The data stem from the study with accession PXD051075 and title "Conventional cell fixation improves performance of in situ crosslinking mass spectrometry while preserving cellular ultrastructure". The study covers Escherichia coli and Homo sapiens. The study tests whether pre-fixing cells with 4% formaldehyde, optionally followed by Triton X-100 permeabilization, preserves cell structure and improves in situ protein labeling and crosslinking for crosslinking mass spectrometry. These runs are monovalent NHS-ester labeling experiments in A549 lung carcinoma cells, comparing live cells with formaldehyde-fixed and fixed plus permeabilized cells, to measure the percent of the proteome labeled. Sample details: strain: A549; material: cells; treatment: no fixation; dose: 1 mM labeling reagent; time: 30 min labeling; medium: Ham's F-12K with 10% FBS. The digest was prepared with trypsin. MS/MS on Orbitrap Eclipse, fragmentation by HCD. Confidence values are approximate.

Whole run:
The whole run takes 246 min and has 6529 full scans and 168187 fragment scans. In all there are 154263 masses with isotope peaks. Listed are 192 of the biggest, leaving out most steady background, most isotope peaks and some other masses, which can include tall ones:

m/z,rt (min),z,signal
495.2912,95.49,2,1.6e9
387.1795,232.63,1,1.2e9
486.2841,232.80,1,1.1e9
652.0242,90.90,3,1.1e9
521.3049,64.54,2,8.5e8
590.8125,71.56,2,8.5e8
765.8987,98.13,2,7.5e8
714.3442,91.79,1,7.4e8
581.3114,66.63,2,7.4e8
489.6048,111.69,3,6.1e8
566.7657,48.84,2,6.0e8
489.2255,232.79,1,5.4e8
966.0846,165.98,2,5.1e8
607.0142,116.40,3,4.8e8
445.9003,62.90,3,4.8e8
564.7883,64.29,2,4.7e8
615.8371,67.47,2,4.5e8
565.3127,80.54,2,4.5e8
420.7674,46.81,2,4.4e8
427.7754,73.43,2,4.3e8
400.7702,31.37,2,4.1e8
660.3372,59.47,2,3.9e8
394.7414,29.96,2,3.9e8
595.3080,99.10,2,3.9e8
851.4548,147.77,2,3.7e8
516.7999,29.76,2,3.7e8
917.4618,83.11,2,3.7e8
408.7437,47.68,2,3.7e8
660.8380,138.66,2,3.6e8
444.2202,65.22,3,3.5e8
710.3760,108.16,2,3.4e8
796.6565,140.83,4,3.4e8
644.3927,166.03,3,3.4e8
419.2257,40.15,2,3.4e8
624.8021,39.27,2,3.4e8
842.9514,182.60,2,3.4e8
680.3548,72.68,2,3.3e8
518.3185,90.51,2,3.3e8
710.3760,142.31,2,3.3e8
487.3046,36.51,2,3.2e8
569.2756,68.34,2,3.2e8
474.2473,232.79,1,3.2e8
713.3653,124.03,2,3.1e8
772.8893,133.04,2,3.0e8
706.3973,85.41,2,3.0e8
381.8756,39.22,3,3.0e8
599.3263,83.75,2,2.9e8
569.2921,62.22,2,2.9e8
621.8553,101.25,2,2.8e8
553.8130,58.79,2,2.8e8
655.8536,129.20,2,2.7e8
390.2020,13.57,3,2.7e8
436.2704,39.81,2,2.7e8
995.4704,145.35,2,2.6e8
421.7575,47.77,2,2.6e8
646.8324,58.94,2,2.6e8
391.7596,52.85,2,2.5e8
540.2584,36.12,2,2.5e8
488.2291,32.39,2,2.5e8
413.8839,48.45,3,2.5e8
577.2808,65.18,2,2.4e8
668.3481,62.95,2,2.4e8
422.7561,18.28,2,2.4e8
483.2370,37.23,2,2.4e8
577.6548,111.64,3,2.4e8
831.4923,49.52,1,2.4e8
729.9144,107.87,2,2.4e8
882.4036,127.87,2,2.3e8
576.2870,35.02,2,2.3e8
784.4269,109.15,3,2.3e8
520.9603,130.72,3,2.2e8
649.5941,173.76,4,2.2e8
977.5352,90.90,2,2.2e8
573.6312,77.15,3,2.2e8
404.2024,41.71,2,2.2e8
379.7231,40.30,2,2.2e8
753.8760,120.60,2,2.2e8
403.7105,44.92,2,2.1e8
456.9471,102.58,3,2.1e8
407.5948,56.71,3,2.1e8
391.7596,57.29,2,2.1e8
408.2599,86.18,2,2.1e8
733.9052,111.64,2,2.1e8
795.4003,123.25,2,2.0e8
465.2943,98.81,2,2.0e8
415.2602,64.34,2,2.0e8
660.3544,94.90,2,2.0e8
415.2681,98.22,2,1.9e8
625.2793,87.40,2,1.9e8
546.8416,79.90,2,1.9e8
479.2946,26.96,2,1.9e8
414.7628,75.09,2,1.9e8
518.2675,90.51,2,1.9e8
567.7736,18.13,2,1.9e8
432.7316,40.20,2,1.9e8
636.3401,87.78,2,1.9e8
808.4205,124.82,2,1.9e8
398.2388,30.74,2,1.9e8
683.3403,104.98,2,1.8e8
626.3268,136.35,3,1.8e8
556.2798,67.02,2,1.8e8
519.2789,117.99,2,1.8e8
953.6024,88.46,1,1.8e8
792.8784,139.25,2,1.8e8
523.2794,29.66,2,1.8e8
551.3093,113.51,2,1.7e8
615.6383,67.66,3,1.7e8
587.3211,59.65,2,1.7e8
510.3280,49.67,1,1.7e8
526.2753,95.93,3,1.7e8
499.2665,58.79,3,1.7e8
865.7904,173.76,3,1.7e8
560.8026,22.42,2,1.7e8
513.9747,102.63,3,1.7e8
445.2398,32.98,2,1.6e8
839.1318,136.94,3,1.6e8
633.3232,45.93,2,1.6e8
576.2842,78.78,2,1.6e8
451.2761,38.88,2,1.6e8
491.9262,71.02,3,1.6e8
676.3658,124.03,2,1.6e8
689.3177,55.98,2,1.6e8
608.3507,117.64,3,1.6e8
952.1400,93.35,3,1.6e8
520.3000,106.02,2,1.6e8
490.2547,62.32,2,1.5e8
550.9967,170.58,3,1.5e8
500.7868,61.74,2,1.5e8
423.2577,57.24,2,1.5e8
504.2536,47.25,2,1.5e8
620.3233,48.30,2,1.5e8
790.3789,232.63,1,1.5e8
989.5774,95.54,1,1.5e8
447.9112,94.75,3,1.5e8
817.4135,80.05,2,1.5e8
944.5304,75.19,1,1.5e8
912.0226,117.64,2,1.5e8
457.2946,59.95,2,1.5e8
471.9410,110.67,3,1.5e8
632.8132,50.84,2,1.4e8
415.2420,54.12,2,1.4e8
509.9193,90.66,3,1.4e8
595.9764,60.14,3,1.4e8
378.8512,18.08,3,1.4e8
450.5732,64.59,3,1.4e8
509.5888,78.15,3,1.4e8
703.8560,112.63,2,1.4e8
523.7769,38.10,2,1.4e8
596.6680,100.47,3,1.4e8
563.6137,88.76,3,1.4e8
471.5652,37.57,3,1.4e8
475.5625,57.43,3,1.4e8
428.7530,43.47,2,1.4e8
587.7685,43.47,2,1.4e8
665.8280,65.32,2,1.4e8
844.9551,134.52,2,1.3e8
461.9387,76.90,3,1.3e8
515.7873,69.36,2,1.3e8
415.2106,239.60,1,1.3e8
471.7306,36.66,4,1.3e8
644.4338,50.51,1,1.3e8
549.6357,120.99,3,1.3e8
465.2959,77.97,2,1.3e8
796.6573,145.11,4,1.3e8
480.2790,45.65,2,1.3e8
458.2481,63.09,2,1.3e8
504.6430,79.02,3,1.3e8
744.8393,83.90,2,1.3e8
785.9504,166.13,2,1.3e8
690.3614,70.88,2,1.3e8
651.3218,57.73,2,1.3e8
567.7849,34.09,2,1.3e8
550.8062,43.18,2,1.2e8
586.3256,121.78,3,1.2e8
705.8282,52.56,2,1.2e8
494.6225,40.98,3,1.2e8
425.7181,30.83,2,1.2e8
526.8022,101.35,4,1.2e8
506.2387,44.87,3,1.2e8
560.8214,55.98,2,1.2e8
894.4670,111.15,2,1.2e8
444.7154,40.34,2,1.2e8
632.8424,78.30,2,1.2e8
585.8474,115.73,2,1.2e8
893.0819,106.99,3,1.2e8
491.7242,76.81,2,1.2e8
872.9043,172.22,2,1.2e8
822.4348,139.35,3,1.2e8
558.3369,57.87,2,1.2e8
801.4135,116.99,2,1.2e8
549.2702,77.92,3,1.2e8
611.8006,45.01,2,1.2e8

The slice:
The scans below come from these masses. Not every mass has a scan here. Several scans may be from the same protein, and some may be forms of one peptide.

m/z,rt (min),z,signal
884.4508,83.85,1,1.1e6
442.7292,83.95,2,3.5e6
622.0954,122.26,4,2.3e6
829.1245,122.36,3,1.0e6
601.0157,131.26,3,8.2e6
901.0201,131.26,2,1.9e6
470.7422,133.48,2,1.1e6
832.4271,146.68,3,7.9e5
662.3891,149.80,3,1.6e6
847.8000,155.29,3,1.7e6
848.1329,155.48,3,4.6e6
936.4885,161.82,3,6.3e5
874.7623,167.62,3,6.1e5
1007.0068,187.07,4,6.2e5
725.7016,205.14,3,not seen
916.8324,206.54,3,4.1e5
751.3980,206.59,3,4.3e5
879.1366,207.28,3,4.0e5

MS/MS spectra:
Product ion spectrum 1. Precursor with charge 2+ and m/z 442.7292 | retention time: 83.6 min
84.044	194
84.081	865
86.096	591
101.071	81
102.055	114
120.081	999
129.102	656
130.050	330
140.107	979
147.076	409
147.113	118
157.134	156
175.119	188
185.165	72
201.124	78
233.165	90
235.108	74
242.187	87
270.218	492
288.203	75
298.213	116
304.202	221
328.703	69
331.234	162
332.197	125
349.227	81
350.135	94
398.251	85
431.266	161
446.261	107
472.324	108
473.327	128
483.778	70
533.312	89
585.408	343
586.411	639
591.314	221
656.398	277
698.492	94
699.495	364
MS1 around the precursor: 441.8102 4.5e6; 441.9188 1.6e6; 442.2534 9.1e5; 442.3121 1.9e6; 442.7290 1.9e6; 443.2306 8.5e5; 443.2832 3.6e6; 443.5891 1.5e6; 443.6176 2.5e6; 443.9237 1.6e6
ID: KLSFDFQ - very likely
Annotation:
84.044	194	imm. Q-NH3
84.081	865	imm. K-NH3
86.096	591	imm. L/I
101.071	81	imm. Q
102.055	114	?
120.081	999	imm. F
129.102	656	?
130.050	330	y1-NH3
140.107	979	?
147.076	409	y1
147.113	118	?
157.134	156	?
175.119	188	?
185.165	72	?
201.124	78	?
233.165	90	?
235.108	74	?
242.187	87	b2
270.218	492	?
288.203	75	?
298.213	116	?
304.202	221	?
328.703	69	?
331.234	162	?
332.197	125	?
349.227	81	?
350.135	94	internal-SFD
398.251	85	?
431.266	161	?
446.261	107	?
472.324	108	?
473.327	128	?
483.778	70	?
533.312	89	?
585.408	343	?
586.411	639	?
591.314	221	b5
656.398	277	?
698.492	94	?
699.495	364	?

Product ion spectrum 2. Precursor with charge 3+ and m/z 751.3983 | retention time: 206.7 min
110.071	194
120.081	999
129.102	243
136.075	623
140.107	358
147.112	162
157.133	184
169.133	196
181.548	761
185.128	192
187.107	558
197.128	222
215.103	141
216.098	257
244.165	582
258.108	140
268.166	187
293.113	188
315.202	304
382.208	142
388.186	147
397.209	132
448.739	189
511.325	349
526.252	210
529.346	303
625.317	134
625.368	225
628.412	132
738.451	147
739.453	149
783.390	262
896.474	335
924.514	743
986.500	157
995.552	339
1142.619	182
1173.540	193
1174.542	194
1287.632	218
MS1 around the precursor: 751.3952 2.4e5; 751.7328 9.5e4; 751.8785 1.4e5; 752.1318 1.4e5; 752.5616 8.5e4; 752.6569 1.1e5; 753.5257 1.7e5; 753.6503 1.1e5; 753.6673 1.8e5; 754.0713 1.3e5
ID: DVPVAEEVSALFAGELNPVAPK - very likely
Annotation:
110.071	194	?
120.081	999	imm. F
129.102	243	y1-H2O
136.075	623	?
140.107	358	?
147.112	162	y1
157.133	184	internal-AL-CO
169.133	196	internal-VP-CO
181.548	761	?
185.128	192	internal-AL
187.107	558	a2
197.128	222	internal-VP
215.103	141	b2
216.098	257	?
244.165	582	y2
258.108	140	internal-AGE
268.166	187	internal-PVA
293.113	188	?
315.202	304	y3
382.208	142	internal-NPVA
388.186	147	?
397.209	132	internal-PVAE
448.739	189	?
511.325	349	y5
526.252	210	internal-PVAEE
529.346	303	?
625.317	134	internal-PVAEEV
625.368	225	y6
628.412	132	?
738.451	147	y7
739.453	149	?
783.390	262	?
896.474	335	?
924.514	743	y9
986.500	157	?
995.552	339	y10
1142.619	182	y11
1173.540	193	?
1174.542	194	?
1287.632	218	?

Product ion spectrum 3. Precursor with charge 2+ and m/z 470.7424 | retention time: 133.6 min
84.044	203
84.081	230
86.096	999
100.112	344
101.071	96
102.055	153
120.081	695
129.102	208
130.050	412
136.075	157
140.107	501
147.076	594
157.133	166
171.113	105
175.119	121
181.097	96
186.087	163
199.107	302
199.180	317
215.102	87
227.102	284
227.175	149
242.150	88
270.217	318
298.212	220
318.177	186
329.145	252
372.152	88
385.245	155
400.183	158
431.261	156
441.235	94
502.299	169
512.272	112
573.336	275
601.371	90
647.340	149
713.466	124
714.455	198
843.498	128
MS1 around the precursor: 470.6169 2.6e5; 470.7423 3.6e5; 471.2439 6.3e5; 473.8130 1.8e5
Compared with scan 1, this peptide measures about 56.03 Da heavier. The peaks in common include scan 1's y1. Moved by the same mass: scan 1's b2 to 298.212, b5 to 647.340.
ID: K(+56.03)LSFDFQ - likely
Annotation:
84.044	203	imm. Q-NH3
84.081	230	?
86.096	999	imm. L/I
100.112	344	?
101.071	96	imm. Q
102.055	153	?
120.081	695	imm. F
129.102	208	?
130.050	412	y1-NH3
136.075	157	?
140.107	501	?
147.076	594	y1
157.133	166	a1
171.113	105	?
175.119	121	?
181.097	96	?
186.087	163	?
199.107	302	?
199.180	317	?
215.102	87	?
227.102	284	?
227.175	149	?
242.150	88	?
270.217	318	a2
298.212	220	b2
318.177	186	?
329.145	252	?
372.152	88	?
385.245	155	b3
400.183	158	?
431.261	156	?
441.235	94	?
502.299	169	?
512.272	112	?
573.336	275	?
601.371	90	?
647.340	149	b5
713.466	124	?
714.455	198	?
843.498	128	?

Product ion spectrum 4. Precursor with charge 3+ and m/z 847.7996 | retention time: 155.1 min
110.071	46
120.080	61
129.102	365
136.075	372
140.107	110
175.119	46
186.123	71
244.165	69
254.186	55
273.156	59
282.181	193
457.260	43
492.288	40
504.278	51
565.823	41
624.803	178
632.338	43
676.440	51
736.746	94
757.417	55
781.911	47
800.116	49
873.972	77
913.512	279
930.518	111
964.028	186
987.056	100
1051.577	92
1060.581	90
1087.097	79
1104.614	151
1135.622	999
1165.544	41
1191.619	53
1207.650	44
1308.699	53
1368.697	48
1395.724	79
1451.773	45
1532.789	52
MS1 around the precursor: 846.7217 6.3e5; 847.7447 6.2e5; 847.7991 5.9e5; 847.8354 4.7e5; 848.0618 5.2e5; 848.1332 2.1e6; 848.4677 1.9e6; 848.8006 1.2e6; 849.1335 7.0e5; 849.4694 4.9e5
ID: IGYPK(+56.03)PALLHSTFFPALQGAQTK - toss-up
Annotation:
110.071	46	imm. H
120.080	61	imm. F
129.102	365	y1-H2O
136.075	372	imm. Y
140.107	110	?
175.119	46	?
186.123	71	?
244.165	69	?
254.186	55	?
273.156	59	?
282.181	193	internal-PAL
457.260	43	y9++
492.288	40	?
504.278	51	y5
565.823	41	?
624.803	178	?
632.338	43	y6
676.440	51	internal-PK(+56.03)PALL
736.746	94	y20+++
757.417	55	?
781.911	47	?
800.116	49	?
873.972	77	?
913.512	279	y9
930.518	111	?
964.028	186	y18++
987.056	100	?
1051.577	92	?
1060.581	90	y10
1087.097	79	?
1104.614	151	y20++
1135.622	999	?
1165.544	41	?
1191.619	53	?
1207.650	44	y11
1308.699	53	y12
1368.697	48	?
1395.724	79	y13
1451.773	45	?
1532.789	52	y14

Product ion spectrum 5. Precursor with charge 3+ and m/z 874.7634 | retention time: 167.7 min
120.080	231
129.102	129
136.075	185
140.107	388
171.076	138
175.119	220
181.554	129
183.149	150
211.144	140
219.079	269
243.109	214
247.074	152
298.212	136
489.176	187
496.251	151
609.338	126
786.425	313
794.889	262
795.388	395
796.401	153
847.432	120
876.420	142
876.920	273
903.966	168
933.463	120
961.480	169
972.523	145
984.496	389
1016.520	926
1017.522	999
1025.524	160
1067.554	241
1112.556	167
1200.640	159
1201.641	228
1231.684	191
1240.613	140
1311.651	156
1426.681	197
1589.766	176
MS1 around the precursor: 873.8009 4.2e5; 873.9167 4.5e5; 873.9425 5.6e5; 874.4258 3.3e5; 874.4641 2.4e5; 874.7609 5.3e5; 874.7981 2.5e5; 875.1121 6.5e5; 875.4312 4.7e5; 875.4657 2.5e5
ID: DMNQVLDAYENKK(+56.03)PFYLYTGR as its M+1 isotope - toss-up
Annotation:
120.080	231	imm. F
129.102	129	?
136.075	185	imm. Y
140.107	388	?
171.076	138	?
175.119	220	y1
181.554	129	?
183.149	150	?
211.144	140	?
219.079	269	a2
243.109	214	internal-NQ
247.074	152	b2
298.212	136	?
489.176	187	b4
496.251	151	y4
609.338	126	y5
786.425	313	?
794.889	262	?
795.388	395	?
796.401	153	?
847.432	120	?
876.420	142	?
876.920	273	?
903.966	168	?
933.463	120	?
961.480	169	?
972.523	145	?
984.496	389	?
1016.520	926	y8
1017.522	999	y16++
1025.524	160	?
1067.554	241	?
1112.556	167	?
1200.640	159	y9
1201.641	228	y9 isotope
1231.684	191	?
1240.613	140	?
1311.651	156	?
1426.681	197	?
1589.766	176	?

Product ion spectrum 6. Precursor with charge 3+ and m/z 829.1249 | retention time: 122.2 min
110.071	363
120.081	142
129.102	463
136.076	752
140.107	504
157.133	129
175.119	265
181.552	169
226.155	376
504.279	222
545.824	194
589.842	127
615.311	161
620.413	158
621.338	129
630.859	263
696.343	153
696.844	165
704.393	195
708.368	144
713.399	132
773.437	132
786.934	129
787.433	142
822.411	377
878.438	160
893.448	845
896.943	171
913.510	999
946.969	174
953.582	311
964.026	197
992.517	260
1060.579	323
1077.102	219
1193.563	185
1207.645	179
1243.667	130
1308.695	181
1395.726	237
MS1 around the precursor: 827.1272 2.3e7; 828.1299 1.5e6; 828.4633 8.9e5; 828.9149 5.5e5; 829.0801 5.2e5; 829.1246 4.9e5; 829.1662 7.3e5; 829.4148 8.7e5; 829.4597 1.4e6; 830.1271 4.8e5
ID: IGYPKPALLHSTFFPALQGAQTK - very likely
Annotation:
110.071	363	imm. H
120.081	142	imm. F
129.102	463	y1-H2O
136.076	752	imm. Y
140.107	504	?
157.133	129	?
175.119	265	?
181.552	169	?
226.155	376	internal-PK
504.279	222	y5
545.824	194	b10++
589.842	127	?
615.311	161	y6-NH3
620.413	158	internal-PKPALL
621.338	129	?
630.859	263	b12-H2O++
696.343	153	?
696.844	165	?
704.393	195	b13-H2O++
708.368	144	?
713.399	132	b13++
773.437	132	?
786.934	129	b14++
787.433	142	b14++ isotope
822.411	377	?
878.438	160	?
893.448	845	?
896.943	171	?
913.510	999	y9
946.969	174	?
953.582	311	b9
964.026	197	y18++
992.517	260	?
1060.579	323	y10
1077.102	219	?
1193.563	185	?
1207.645	179	y11
1243.667	130	?
1308.695	181	y12
1395.726	237	y13

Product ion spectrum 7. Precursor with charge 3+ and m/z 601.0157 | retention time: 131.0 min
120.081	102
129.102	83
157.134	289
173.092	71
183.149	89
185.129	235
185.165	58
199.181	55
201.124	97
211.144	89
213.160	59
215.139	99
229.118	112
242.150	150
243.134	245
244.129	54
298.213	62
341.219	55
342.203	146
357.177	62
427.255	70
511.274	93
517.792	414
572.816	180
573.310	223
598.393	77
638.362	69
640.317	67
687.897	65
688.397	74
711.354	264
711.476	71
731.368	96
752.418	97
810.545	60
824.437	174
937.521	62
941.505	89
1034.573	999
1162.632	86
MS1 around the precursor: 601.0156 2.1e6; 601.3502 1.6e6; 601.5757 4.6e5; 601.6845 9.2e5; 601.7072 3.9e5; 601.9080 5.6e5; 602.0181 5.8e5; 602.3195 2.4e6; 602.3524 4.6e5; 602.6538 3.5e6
ID: ALIEVLQPLIAEHQAR - near certain
Annotation:
120.081	102	?
129.102	83	?
157.134	289	a2
173.092	71	?
183.149	89	internal-PL-CO
185.129	235	b2
185.165	58	internal-VL-CO
199.181	55	?
201.124	97	internal-EV-CO
211.144	89	internal-PL
213.160	59	internal-VL
215.139	99	internal-IE-CO
229.118	112	internal-EV
242.150	150	internal-LQ
243.134	245	internal-IE
244.129	54	?
298.213	62	b3
341.219	55	internal-VLQ
342.203	146	internal-IEV
357.177	62	?
427.255	70	b4
511.274	93	y4
517.792	414	y9++
572.816	180	y10-H2O++
573.310	223	y10-NH3++
598.393	77	?
638.362	69	y11++
640.317	67	y5
687.897	65	y12++
688.397	74	y12++ isotope
711.354	264	y6
711.476	71	?
731.368	96	?
752.418	97	y13++
810.545	60	?
824.437	174	y7
937.521	62	y8
941.505	89	?
1034.573	999	y9
1162.632	86	y10

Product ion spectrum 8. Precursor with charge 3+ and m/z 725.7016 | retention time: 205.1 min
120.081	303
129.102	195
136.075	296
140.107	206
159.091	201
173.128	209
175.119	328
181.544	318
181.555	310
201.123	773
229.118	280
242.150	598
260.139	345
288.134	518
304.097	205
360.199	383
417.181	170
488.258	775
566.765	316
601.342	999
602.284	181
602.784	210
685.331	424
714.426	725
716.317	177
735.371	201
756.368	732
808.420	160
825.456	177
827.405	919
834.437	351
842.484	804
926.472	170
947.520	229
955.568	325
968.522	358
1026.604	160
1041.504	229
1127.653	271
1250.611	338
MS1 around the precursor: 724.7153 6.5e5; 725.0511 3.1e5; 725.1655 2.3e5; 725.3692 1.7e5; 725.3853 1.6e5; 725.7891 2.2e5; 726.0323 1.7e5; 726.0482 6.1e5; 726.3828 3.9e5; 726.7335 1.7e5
ID: no peptide assigned

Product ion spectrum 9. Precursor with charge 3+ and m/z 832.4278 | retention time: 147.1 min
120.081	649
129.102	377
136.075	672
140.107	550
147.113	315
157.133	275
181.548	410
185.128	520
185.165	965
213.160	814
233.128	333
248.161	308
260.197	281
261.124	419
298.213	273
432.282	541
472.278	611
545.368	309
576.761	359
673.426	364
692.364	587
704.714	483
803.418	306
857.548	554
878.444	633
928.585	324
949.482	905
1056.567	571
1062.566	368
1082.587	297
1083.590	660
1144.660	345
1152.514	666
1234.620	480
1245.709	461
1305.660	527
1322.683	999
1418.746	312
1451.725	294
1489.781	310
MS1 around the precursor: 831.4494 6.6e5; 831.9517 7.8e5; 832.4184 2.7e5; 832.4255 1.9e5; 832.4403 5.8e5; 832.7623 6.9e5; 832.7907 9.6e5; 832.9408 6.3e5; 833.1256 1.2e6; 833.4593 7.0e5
ID: MSASDPNSSIFLTDTAK(+56.03)QIK(+56.03)TK - toss-up
Annotation:
120.081	649	imm. F
129.102	377	y1-H2O
136.075	672	?
140.107	550	?
147.113	315	y1
157.133	275	?
181.548	410	?
185.128	520	?
185.165	965	?
213.160	814	?
233.128	333	?
248.161	308	y2
260.197	281	?
261.124	419	?
298.213	273	?
432.282	541	y3
472.278	611	?
545.368	309	y4
576.761	359	?
673.426	364	y5
692.364	587	?
704.714	483	?
803.418	306	?
857.548	554	y6
878.444	633	?
928.585	324	y7
949.482	905	?
1056.567	571	?
1062.566	368	?
1082.587	297	?
1083.590	660	?
1144.660	345	y9
1152.514	666	?
1234.620	480	?
1245.709	461	y10
1305.660	527	?
1322.683	999	?
1418.746	312	?
1451.725	294	?
1489.781	310	?

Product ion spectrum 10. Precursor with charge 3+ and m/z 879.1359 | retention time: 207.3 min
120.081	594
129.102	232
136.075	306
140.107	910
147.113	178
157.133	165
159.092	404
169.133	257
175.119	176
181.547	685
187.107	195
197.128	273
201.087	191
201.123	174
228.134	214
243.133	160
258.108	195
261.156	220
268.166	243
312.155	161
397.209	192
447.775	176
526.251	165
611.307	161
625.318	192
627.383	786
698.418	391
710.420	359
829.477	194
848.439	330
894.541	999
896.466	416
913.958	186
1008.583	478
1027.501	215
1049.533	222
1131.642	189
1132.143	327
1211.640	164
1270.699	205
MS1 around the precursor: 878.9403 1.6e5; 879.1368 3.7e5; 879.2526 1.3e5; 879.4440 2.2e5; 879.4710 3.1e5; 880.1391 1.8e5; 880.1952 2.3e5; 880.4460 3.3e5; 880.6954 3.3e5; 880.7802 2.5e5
ID: DVPVAEEVSALFAGELNPVAPK(+56.03)AQK - long shot
Annotation:
120.081	594	imm. F
129.102	232	y1-H2O
136.075	306	?
140.107	910	?
147.113	178	y1
157.133	165	?
159.092	404	?
169.133	257	?
175.119	176	?
181.547	685	?
187.107	195	a2
197.128	273	?
201.087	191	?
201.123	174	?
228.134	214	?
243.133	160	?
258.108	195	internal-AGE
261.156	220	?
268.166	243	internal-PVA
312.155	161	b3
397.209	192	internal-PVAE
447.775	176	y8++
526.251	165	internal-PVAEE
611.307	161	b6
625.318	192	internal-PVAEEV
627.383	786	y5
698.418	391	y6
710.420	359	?
829.477	194	?
848.439	330	?
894.541	999	y8
896.466	416	?
913.958	186	?
1008.583	478	y9
1027.501	215	?
1049.533	222	?
1131.642	189	?
1132.143	327	?
1211.640	164	?
1270.699	205	?

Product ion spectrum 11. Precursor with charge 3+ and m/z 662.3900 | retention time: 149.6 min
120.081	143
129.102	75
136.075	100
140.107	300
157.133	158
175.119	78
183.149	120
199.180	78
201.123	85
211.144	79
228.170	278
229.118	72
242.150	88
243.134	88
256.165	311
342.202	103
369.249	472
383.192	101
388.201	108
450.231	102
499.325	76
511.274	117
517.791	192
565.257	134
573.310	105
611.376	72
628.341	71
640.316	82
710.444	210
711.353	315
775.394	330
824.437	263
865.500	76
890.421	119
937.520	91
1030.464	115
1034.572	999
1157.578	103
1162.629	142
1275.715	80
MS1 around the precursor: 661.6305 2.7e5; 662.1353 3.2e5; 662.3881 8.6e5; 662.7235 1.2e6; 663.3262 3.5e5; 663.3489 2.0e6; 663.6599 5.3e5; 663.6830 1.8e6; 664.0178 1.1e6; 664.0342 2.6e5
Against scan 7, the neutral mass is about 184.12 Da heavier. The peaks in common include that scan's y4, y5, y6, y7, y8, y9, y9++ and y10. Moved by the same mass: that scan's b2 to 369.249 (b3 here), b4 to 611.376 (b5 here).
ID: K(+56.03)ALIEVLQPLIAEHQAR - very likely; alternatively (+56.03)-KALIEVLQPLIAEHQAR - long shot
Annotation, assuming the first:
120.081	143	?
129.102	75	?
136.075	100	?
140.107	300	?
157.133	158	a1
175.119	78	y1
183.149	120	internal-PL-CO
199.180	78	?
201.123	85	internal-EV-CO
211.144	79	internal-PL
228.170	278	a2
229.118	72	internal-EV
242.150	88	internal-LQ
243.134	88	internal-IE
256.165	311	b2
342.202	103	internal-IEV
369.249	472	b3
383.192	101	?
388.201	108	?
450.231	102	?
499.325	76	?
511.274	117	y4
517.791	192	y9++
565.257	134	?
573.310	105	y10-NH3++
611.376	72	b5
628.341	71	?
640.316	82	y5
710.444	210	b6
711.353	315	y6
775.394	330	?
824.437	263	y7
865.500	76	y15++
890.421	119	?
937.520	91	y8
1030.464	115	?
1034.572	999	y9
1157.578	103	?
1162.629	142	y10
1275.715	80	y11

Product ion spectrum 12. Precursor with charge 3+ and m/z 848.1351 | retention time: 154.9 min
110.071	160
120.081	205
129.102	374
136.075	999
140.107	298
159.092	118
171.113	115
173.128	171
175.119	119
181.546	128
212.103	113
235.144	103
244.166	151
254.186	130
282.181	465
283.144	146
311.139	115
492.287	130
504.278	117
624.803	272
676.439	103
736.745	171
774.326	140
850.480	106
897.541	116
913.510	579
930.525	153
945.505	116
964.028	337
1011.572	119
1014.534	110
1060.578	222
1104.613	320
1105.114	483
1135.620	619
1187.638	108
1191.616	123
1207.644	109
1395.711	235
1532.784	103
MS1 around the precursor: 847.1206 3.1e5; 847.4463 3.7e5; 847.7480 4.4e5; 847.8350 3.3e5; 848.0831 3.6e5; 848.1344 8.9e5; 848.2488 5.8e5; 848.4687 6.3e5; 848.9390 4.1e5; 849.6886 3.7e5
ID: IGYPK(+56.03)PALLHSTFFPALQGAQTK as its M+1 isotope - toss-up
Annotation:
110.071	160	imm. H
120.081	205	imm. F
129.102	374	y1-H2O
136.075	999	imm. Y
140.107	298	?
159.092	118	?
171.113	115	b2
173.128	171	?
175.119	119	?
181.546	128	?
212.103	113	?
235.144	103	?
244.166	151	?
254.186	130	?
282.181	465	internal-PAL
283.144	146	?
311.139	115	?
492.287	130	?
504.278	117	y5
624.803	272	?
676.439	103	internal-PK(+56.03)PALL
736.745	171	y20+++
774.326	140	?
850.480	106	?
897.541	116	?
913.510	579	y9
930.525	153	?
945.505	116	?
964.028	337	y18++
1011.572	119	?
1014.534	110	?
1060.578	222	y10
1104.613	320	y20++
1105.114	483	y20++ isotope
1135.620	619	?
1187.638	108	?
1191.616	123	?
1207.644	109	y11
1395.711	235	?
1532.784	103	y14

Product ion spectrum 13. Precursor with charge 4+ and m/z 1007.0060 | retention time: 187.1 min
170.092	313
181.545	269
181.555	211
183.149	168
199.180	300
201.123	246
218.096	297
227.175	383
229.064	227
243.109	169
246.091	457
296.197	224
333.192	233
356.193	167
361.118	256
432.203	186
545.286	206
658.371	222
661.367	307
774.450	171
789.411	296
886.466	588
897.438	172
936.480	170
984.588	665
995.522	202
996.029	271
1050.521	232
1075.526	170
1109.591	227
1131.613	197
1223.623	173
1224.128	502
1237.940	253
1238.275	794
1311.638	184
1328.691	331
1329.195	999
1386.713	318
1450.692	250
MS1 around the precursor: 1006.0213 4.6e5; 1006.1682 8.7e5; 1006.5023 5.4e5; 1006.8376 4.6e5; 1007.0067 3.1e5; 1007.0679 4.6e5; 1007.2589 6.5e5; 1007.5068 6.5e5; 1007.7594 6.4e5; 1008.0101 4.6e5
ID: ISLPEAMQLLQDRDTGTVHLNELGNTQNFMLLC(+57.02)PR - very likely
Annotation:
170.092	313	?
181.545	269	?
181.555	211	?
183.149	168	?
199.180	300	?
201.123	246	b2
218.096	297	?
227.175	383	?
229.064	227	?
243.109	169	?
246.091	457	?
296.197	224	b3-H2O
333.192	233	?
356.193	167	?
361.118	256	?
432.203	186	y3
545.286	206	y4
658.371	222	y5
661.367	307	?
774.450	171	?
789.411	296	y6
886.466	588	?
897.438	172	?
936.480	170	y7
984.588	665	?
995.522	202	?
996.029	271	?
1050.521	232	y8
1075.526	170	?
1109.591	227	?
1131.613	197	?
1223.623	173	?
1224.128	502	?
1237.940	253	y32+++
1238.275	794	y32+++ isotope
1311.638	184	?
1328.691	331	?
1329.195	999	?
1386.713	318	?
1450.692	250	y12

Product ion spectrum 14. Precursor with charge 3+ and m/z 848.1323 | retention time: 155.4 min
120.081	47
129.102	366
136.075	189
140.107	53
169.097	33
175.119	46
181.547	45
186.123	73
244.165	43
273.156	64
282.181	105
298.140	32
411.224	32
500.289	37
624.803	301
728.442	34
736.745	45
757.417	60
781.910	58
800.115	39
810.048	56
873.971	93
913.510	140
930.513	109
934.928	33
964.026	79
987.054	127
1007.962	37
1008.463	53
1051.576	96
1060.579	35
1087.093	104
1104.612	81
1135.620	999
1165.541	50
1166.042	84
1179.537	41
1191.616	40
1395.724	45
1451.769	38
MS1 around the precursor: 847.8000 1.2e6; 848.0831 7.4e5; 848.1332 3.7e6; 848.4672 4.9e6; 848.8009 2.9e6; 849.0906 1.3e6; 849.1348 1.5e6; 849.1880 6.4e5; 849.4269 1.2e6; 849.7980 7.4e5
ID: IGYPK(+57.02)PALLHSTFFPALQGAQTK - long shot
Annotation:
120.081	47	imm. F
129.102	366	y1-H2O
136.075	189	imm. Y
140.107	53	?
169.097	33	?
175.119	46	?
181.547	45	?
186.123	73	?
244.165	43	?
273.156	64	?
282.181	105	?
298.140	32	?
411.224	32	?
500.289	37	?
624.803	301	?
728.442	34	?
736.745	45	?
757.417	60	?
781.910	58	?
800.115	39	?
810.048	56	?
873.971	93	?
913.510	140	y9
930.513	109	?
934.928	33	?
964.026	79	y18++
987.054	127	?
1007.962	37	?
1008.463	53	?
1051.576	96	?
1060.579	35	y10
1087.093	104	?
1104.612	81	?
1135.620	999	?
1165.541	50	?
1166.042	84	?
1179.537	41	?
1191.616	40	?
1395.724	45	y13
1451.769	38	?

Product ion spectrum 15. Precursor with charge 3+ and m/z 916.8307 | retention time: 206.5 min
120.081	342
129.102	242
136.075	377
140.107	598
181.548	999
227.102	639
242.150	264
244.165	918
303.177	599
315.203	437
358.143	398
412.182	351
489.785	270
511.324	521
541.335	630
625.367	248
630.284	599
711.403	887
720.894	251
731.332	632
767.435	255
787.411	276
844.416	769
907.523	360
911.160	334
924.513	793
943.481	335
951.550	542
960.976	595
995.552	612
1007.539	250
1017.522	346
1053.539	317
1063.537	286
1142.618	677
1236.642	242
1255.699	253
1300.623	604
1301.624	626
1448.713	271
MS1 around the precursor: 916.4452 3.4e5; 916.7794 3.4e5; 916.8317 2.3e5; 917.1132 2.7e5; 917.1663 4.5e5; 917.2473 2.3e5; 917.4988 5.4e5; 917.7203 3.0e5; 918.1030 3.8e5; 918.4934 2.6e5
Against scan 2, the neutral mass is about 496.30 Da heavier. The peaks in common include that scan's y2, y3, y5, y6, y9, y10 and y11. Moved by the same mass: scan 2's b2 to 711.403 (b6 here).
ID: LQAK(+56.03)DVPVAEEVSALFAGELNPVAPK - likely
Annotation:
120.081	342	imm. F
129.102	242	y1-H2O
136.075	377	?
140.107	598	?
181.548	999	?
227.102	639	?
242.150	264	b2
244.165	918	y2
303.177	599	?
315.203	437	y3
358.143	398	?
412.182	351	?
489.785	270	b9++
511.324	521	y5
541.335	630	?
625.367	248	y6
630.284	599	?
711.403	887	b6
720.894	251	?
731.332	632	?
767.435	255	?
787.411	276	?
844.416	769	?
907.523	360	b8
911.160	334	parent-NH3+++
924.513	793	y9
943.481	335	?
951.550	542	?
960.976	595	?
995.552	612	y10
1007.539	250	?
1017.522	346	?
1053.539	317	?
1063.537	286	?
1142.618	677	y11
1236.642	242	b11
1255.699	253	y12
1300.623	604	?
1301.624	626	?
1448.713	271	?

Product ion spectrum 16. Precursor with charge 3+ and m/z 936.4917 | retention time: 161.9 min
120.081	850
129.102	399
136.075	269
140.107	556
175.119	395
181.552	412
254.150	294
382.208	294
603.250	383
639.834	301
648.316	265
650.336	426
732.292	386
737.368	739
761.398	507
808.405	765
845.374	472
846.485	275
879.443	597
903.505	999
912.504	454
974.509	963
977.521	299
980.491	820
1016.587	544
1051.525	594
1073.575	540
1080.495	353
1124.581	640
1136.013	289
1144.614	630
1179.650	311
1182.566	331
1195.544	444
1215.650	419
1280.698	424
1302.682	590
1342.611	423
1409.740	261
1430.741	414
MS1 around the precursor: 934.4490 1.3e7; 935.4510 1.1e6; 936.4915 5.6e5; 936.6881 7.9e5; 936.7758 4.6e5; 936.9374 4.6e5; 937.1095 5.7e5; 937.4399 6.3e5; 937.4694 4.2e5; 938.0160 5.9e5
ID: LKEK(+56.03)LEDPDPGVQSAAVNVIC(+57.02)ELAR - toss-up; alternatively LK(+56.03)EKLEDPDPGVQSAAVNVIC(+57.02)ELAR - long shot
Annotation, assuming the first:
120.081	850	?
129.102	399	?
136.075	269	?
140.107	556	?
175.119	395	y1
181.552	412	?
254.150	294	internal-PGV
382.208	294	internal-PGVQ
603.250	383	?
639.834	301	b11++
648.316	265	y5
650.336	426	?
732.292	386	?
737.368	739	?
761.398	507	y6
808.405	765	?
845.374	472	?
846.485	275	?
879.443	597	?
903.505	999	?
912.504	454	b7
974.509	963	y8
977.521	299	?
980.491	820	?
1016.587	544	?
1051.525	594	?
1073.575	540	y9
1080.495	353	?
1124.581	640	b9
1136.013	289	?
1144.614	630	y10
1179.650	311	?
1182.566	331	?
1195.544	444	?
1215.650	419	y11
1280.698	424	?
1302.682	590	y12
1342.611	423	?
1409.740	261	?
1430.741	414	y13

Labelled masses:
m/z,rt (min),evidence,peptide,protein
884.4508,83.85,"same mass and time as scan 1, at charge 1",KLSFDFQ,WARS1
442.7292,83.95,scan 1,KLSFDFQ,WARS1
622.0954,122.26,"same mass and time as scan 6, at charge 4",IGYPKPALLHSTFFPALQGAQTK,WARS1
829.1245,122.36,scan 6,IGYPKPALLHSTFFPALQGAQTK,WARS1
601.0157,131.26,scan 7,ALIEVLQPLIAEHQAR,WARS1
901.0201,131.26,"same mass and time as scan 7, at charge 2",ALIEVLQPLIAEHQAR,WARS1
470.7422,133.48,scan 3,K(+56.03)LSFDFQ (uncertain),"WARS1, if the peptide is right"
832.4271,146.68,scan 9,MSASDPNSSIFLTDTAK(+56.03)QIK(+56.03)TK (only a guess),"WARS1, if the peptide is right"
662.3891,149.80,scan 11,K(+56.03)ALIEVLQPLIAEHQAR (site uncertain),WARS1
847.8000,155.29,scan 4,IGYPK(+56.03)PALLHSTFFPALQGAQTK (only a guess),"WARS1, if the peptide is right"
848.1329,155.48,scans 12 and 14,IGYPK(+56.03)PALLHSTFFPALQGAQTK as its M+1 isotope (only a guess),"WARS1, if the peptide is right"
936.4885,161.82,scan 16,LKEK(+56.03)LEDPDPGVQSAAVNVIC(+57.02)ELAR (site uncertain),AP3D1
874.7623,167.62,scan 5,DMNQVLDAYENKK(+56.03)PFYLYTGR as its M+1 isotope (only a guess),"WARS1, if the peptide is right"
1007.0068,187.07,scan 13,ISLPEAMQLLQDRDTGTVHLNELGNTQNFMLLC(+57.02)PR,TSR1
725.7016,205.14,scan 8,unknown,-
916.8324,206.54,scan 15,LQAK(+56.03)DVPVAEEVSALFAGELNPVAPK (uncertain),"AP3D1, if the peptide is right"
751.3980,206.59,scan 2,DVPVAEEVSALFAGELNPVAPK,AP3D1
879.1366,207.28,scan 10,DVPVAEEVSALFAGELNPVAPK(+56.03)AQK (only a guess),"AP3D1, if the peptide is right"

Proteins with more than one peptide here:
- Scans 1, 6, 7 and 11: 4 peptides of Tryptophan--tRNA ligase, cytoplasmic (WARS1, P23381). These scans cover residues 327-349, 432-448 and 465-471 of its 471 residues. Scans 3, 4, 5, 9, 12 and 14 may belong here too.
- Scans 2 and 16: 2 peptides of AP-3 complex subunit delta-1 (AP3D1, O14617). These scans cover residues 188-212 and 589-610 of its 1153 residues. Scans 10 and 15 may belong here too.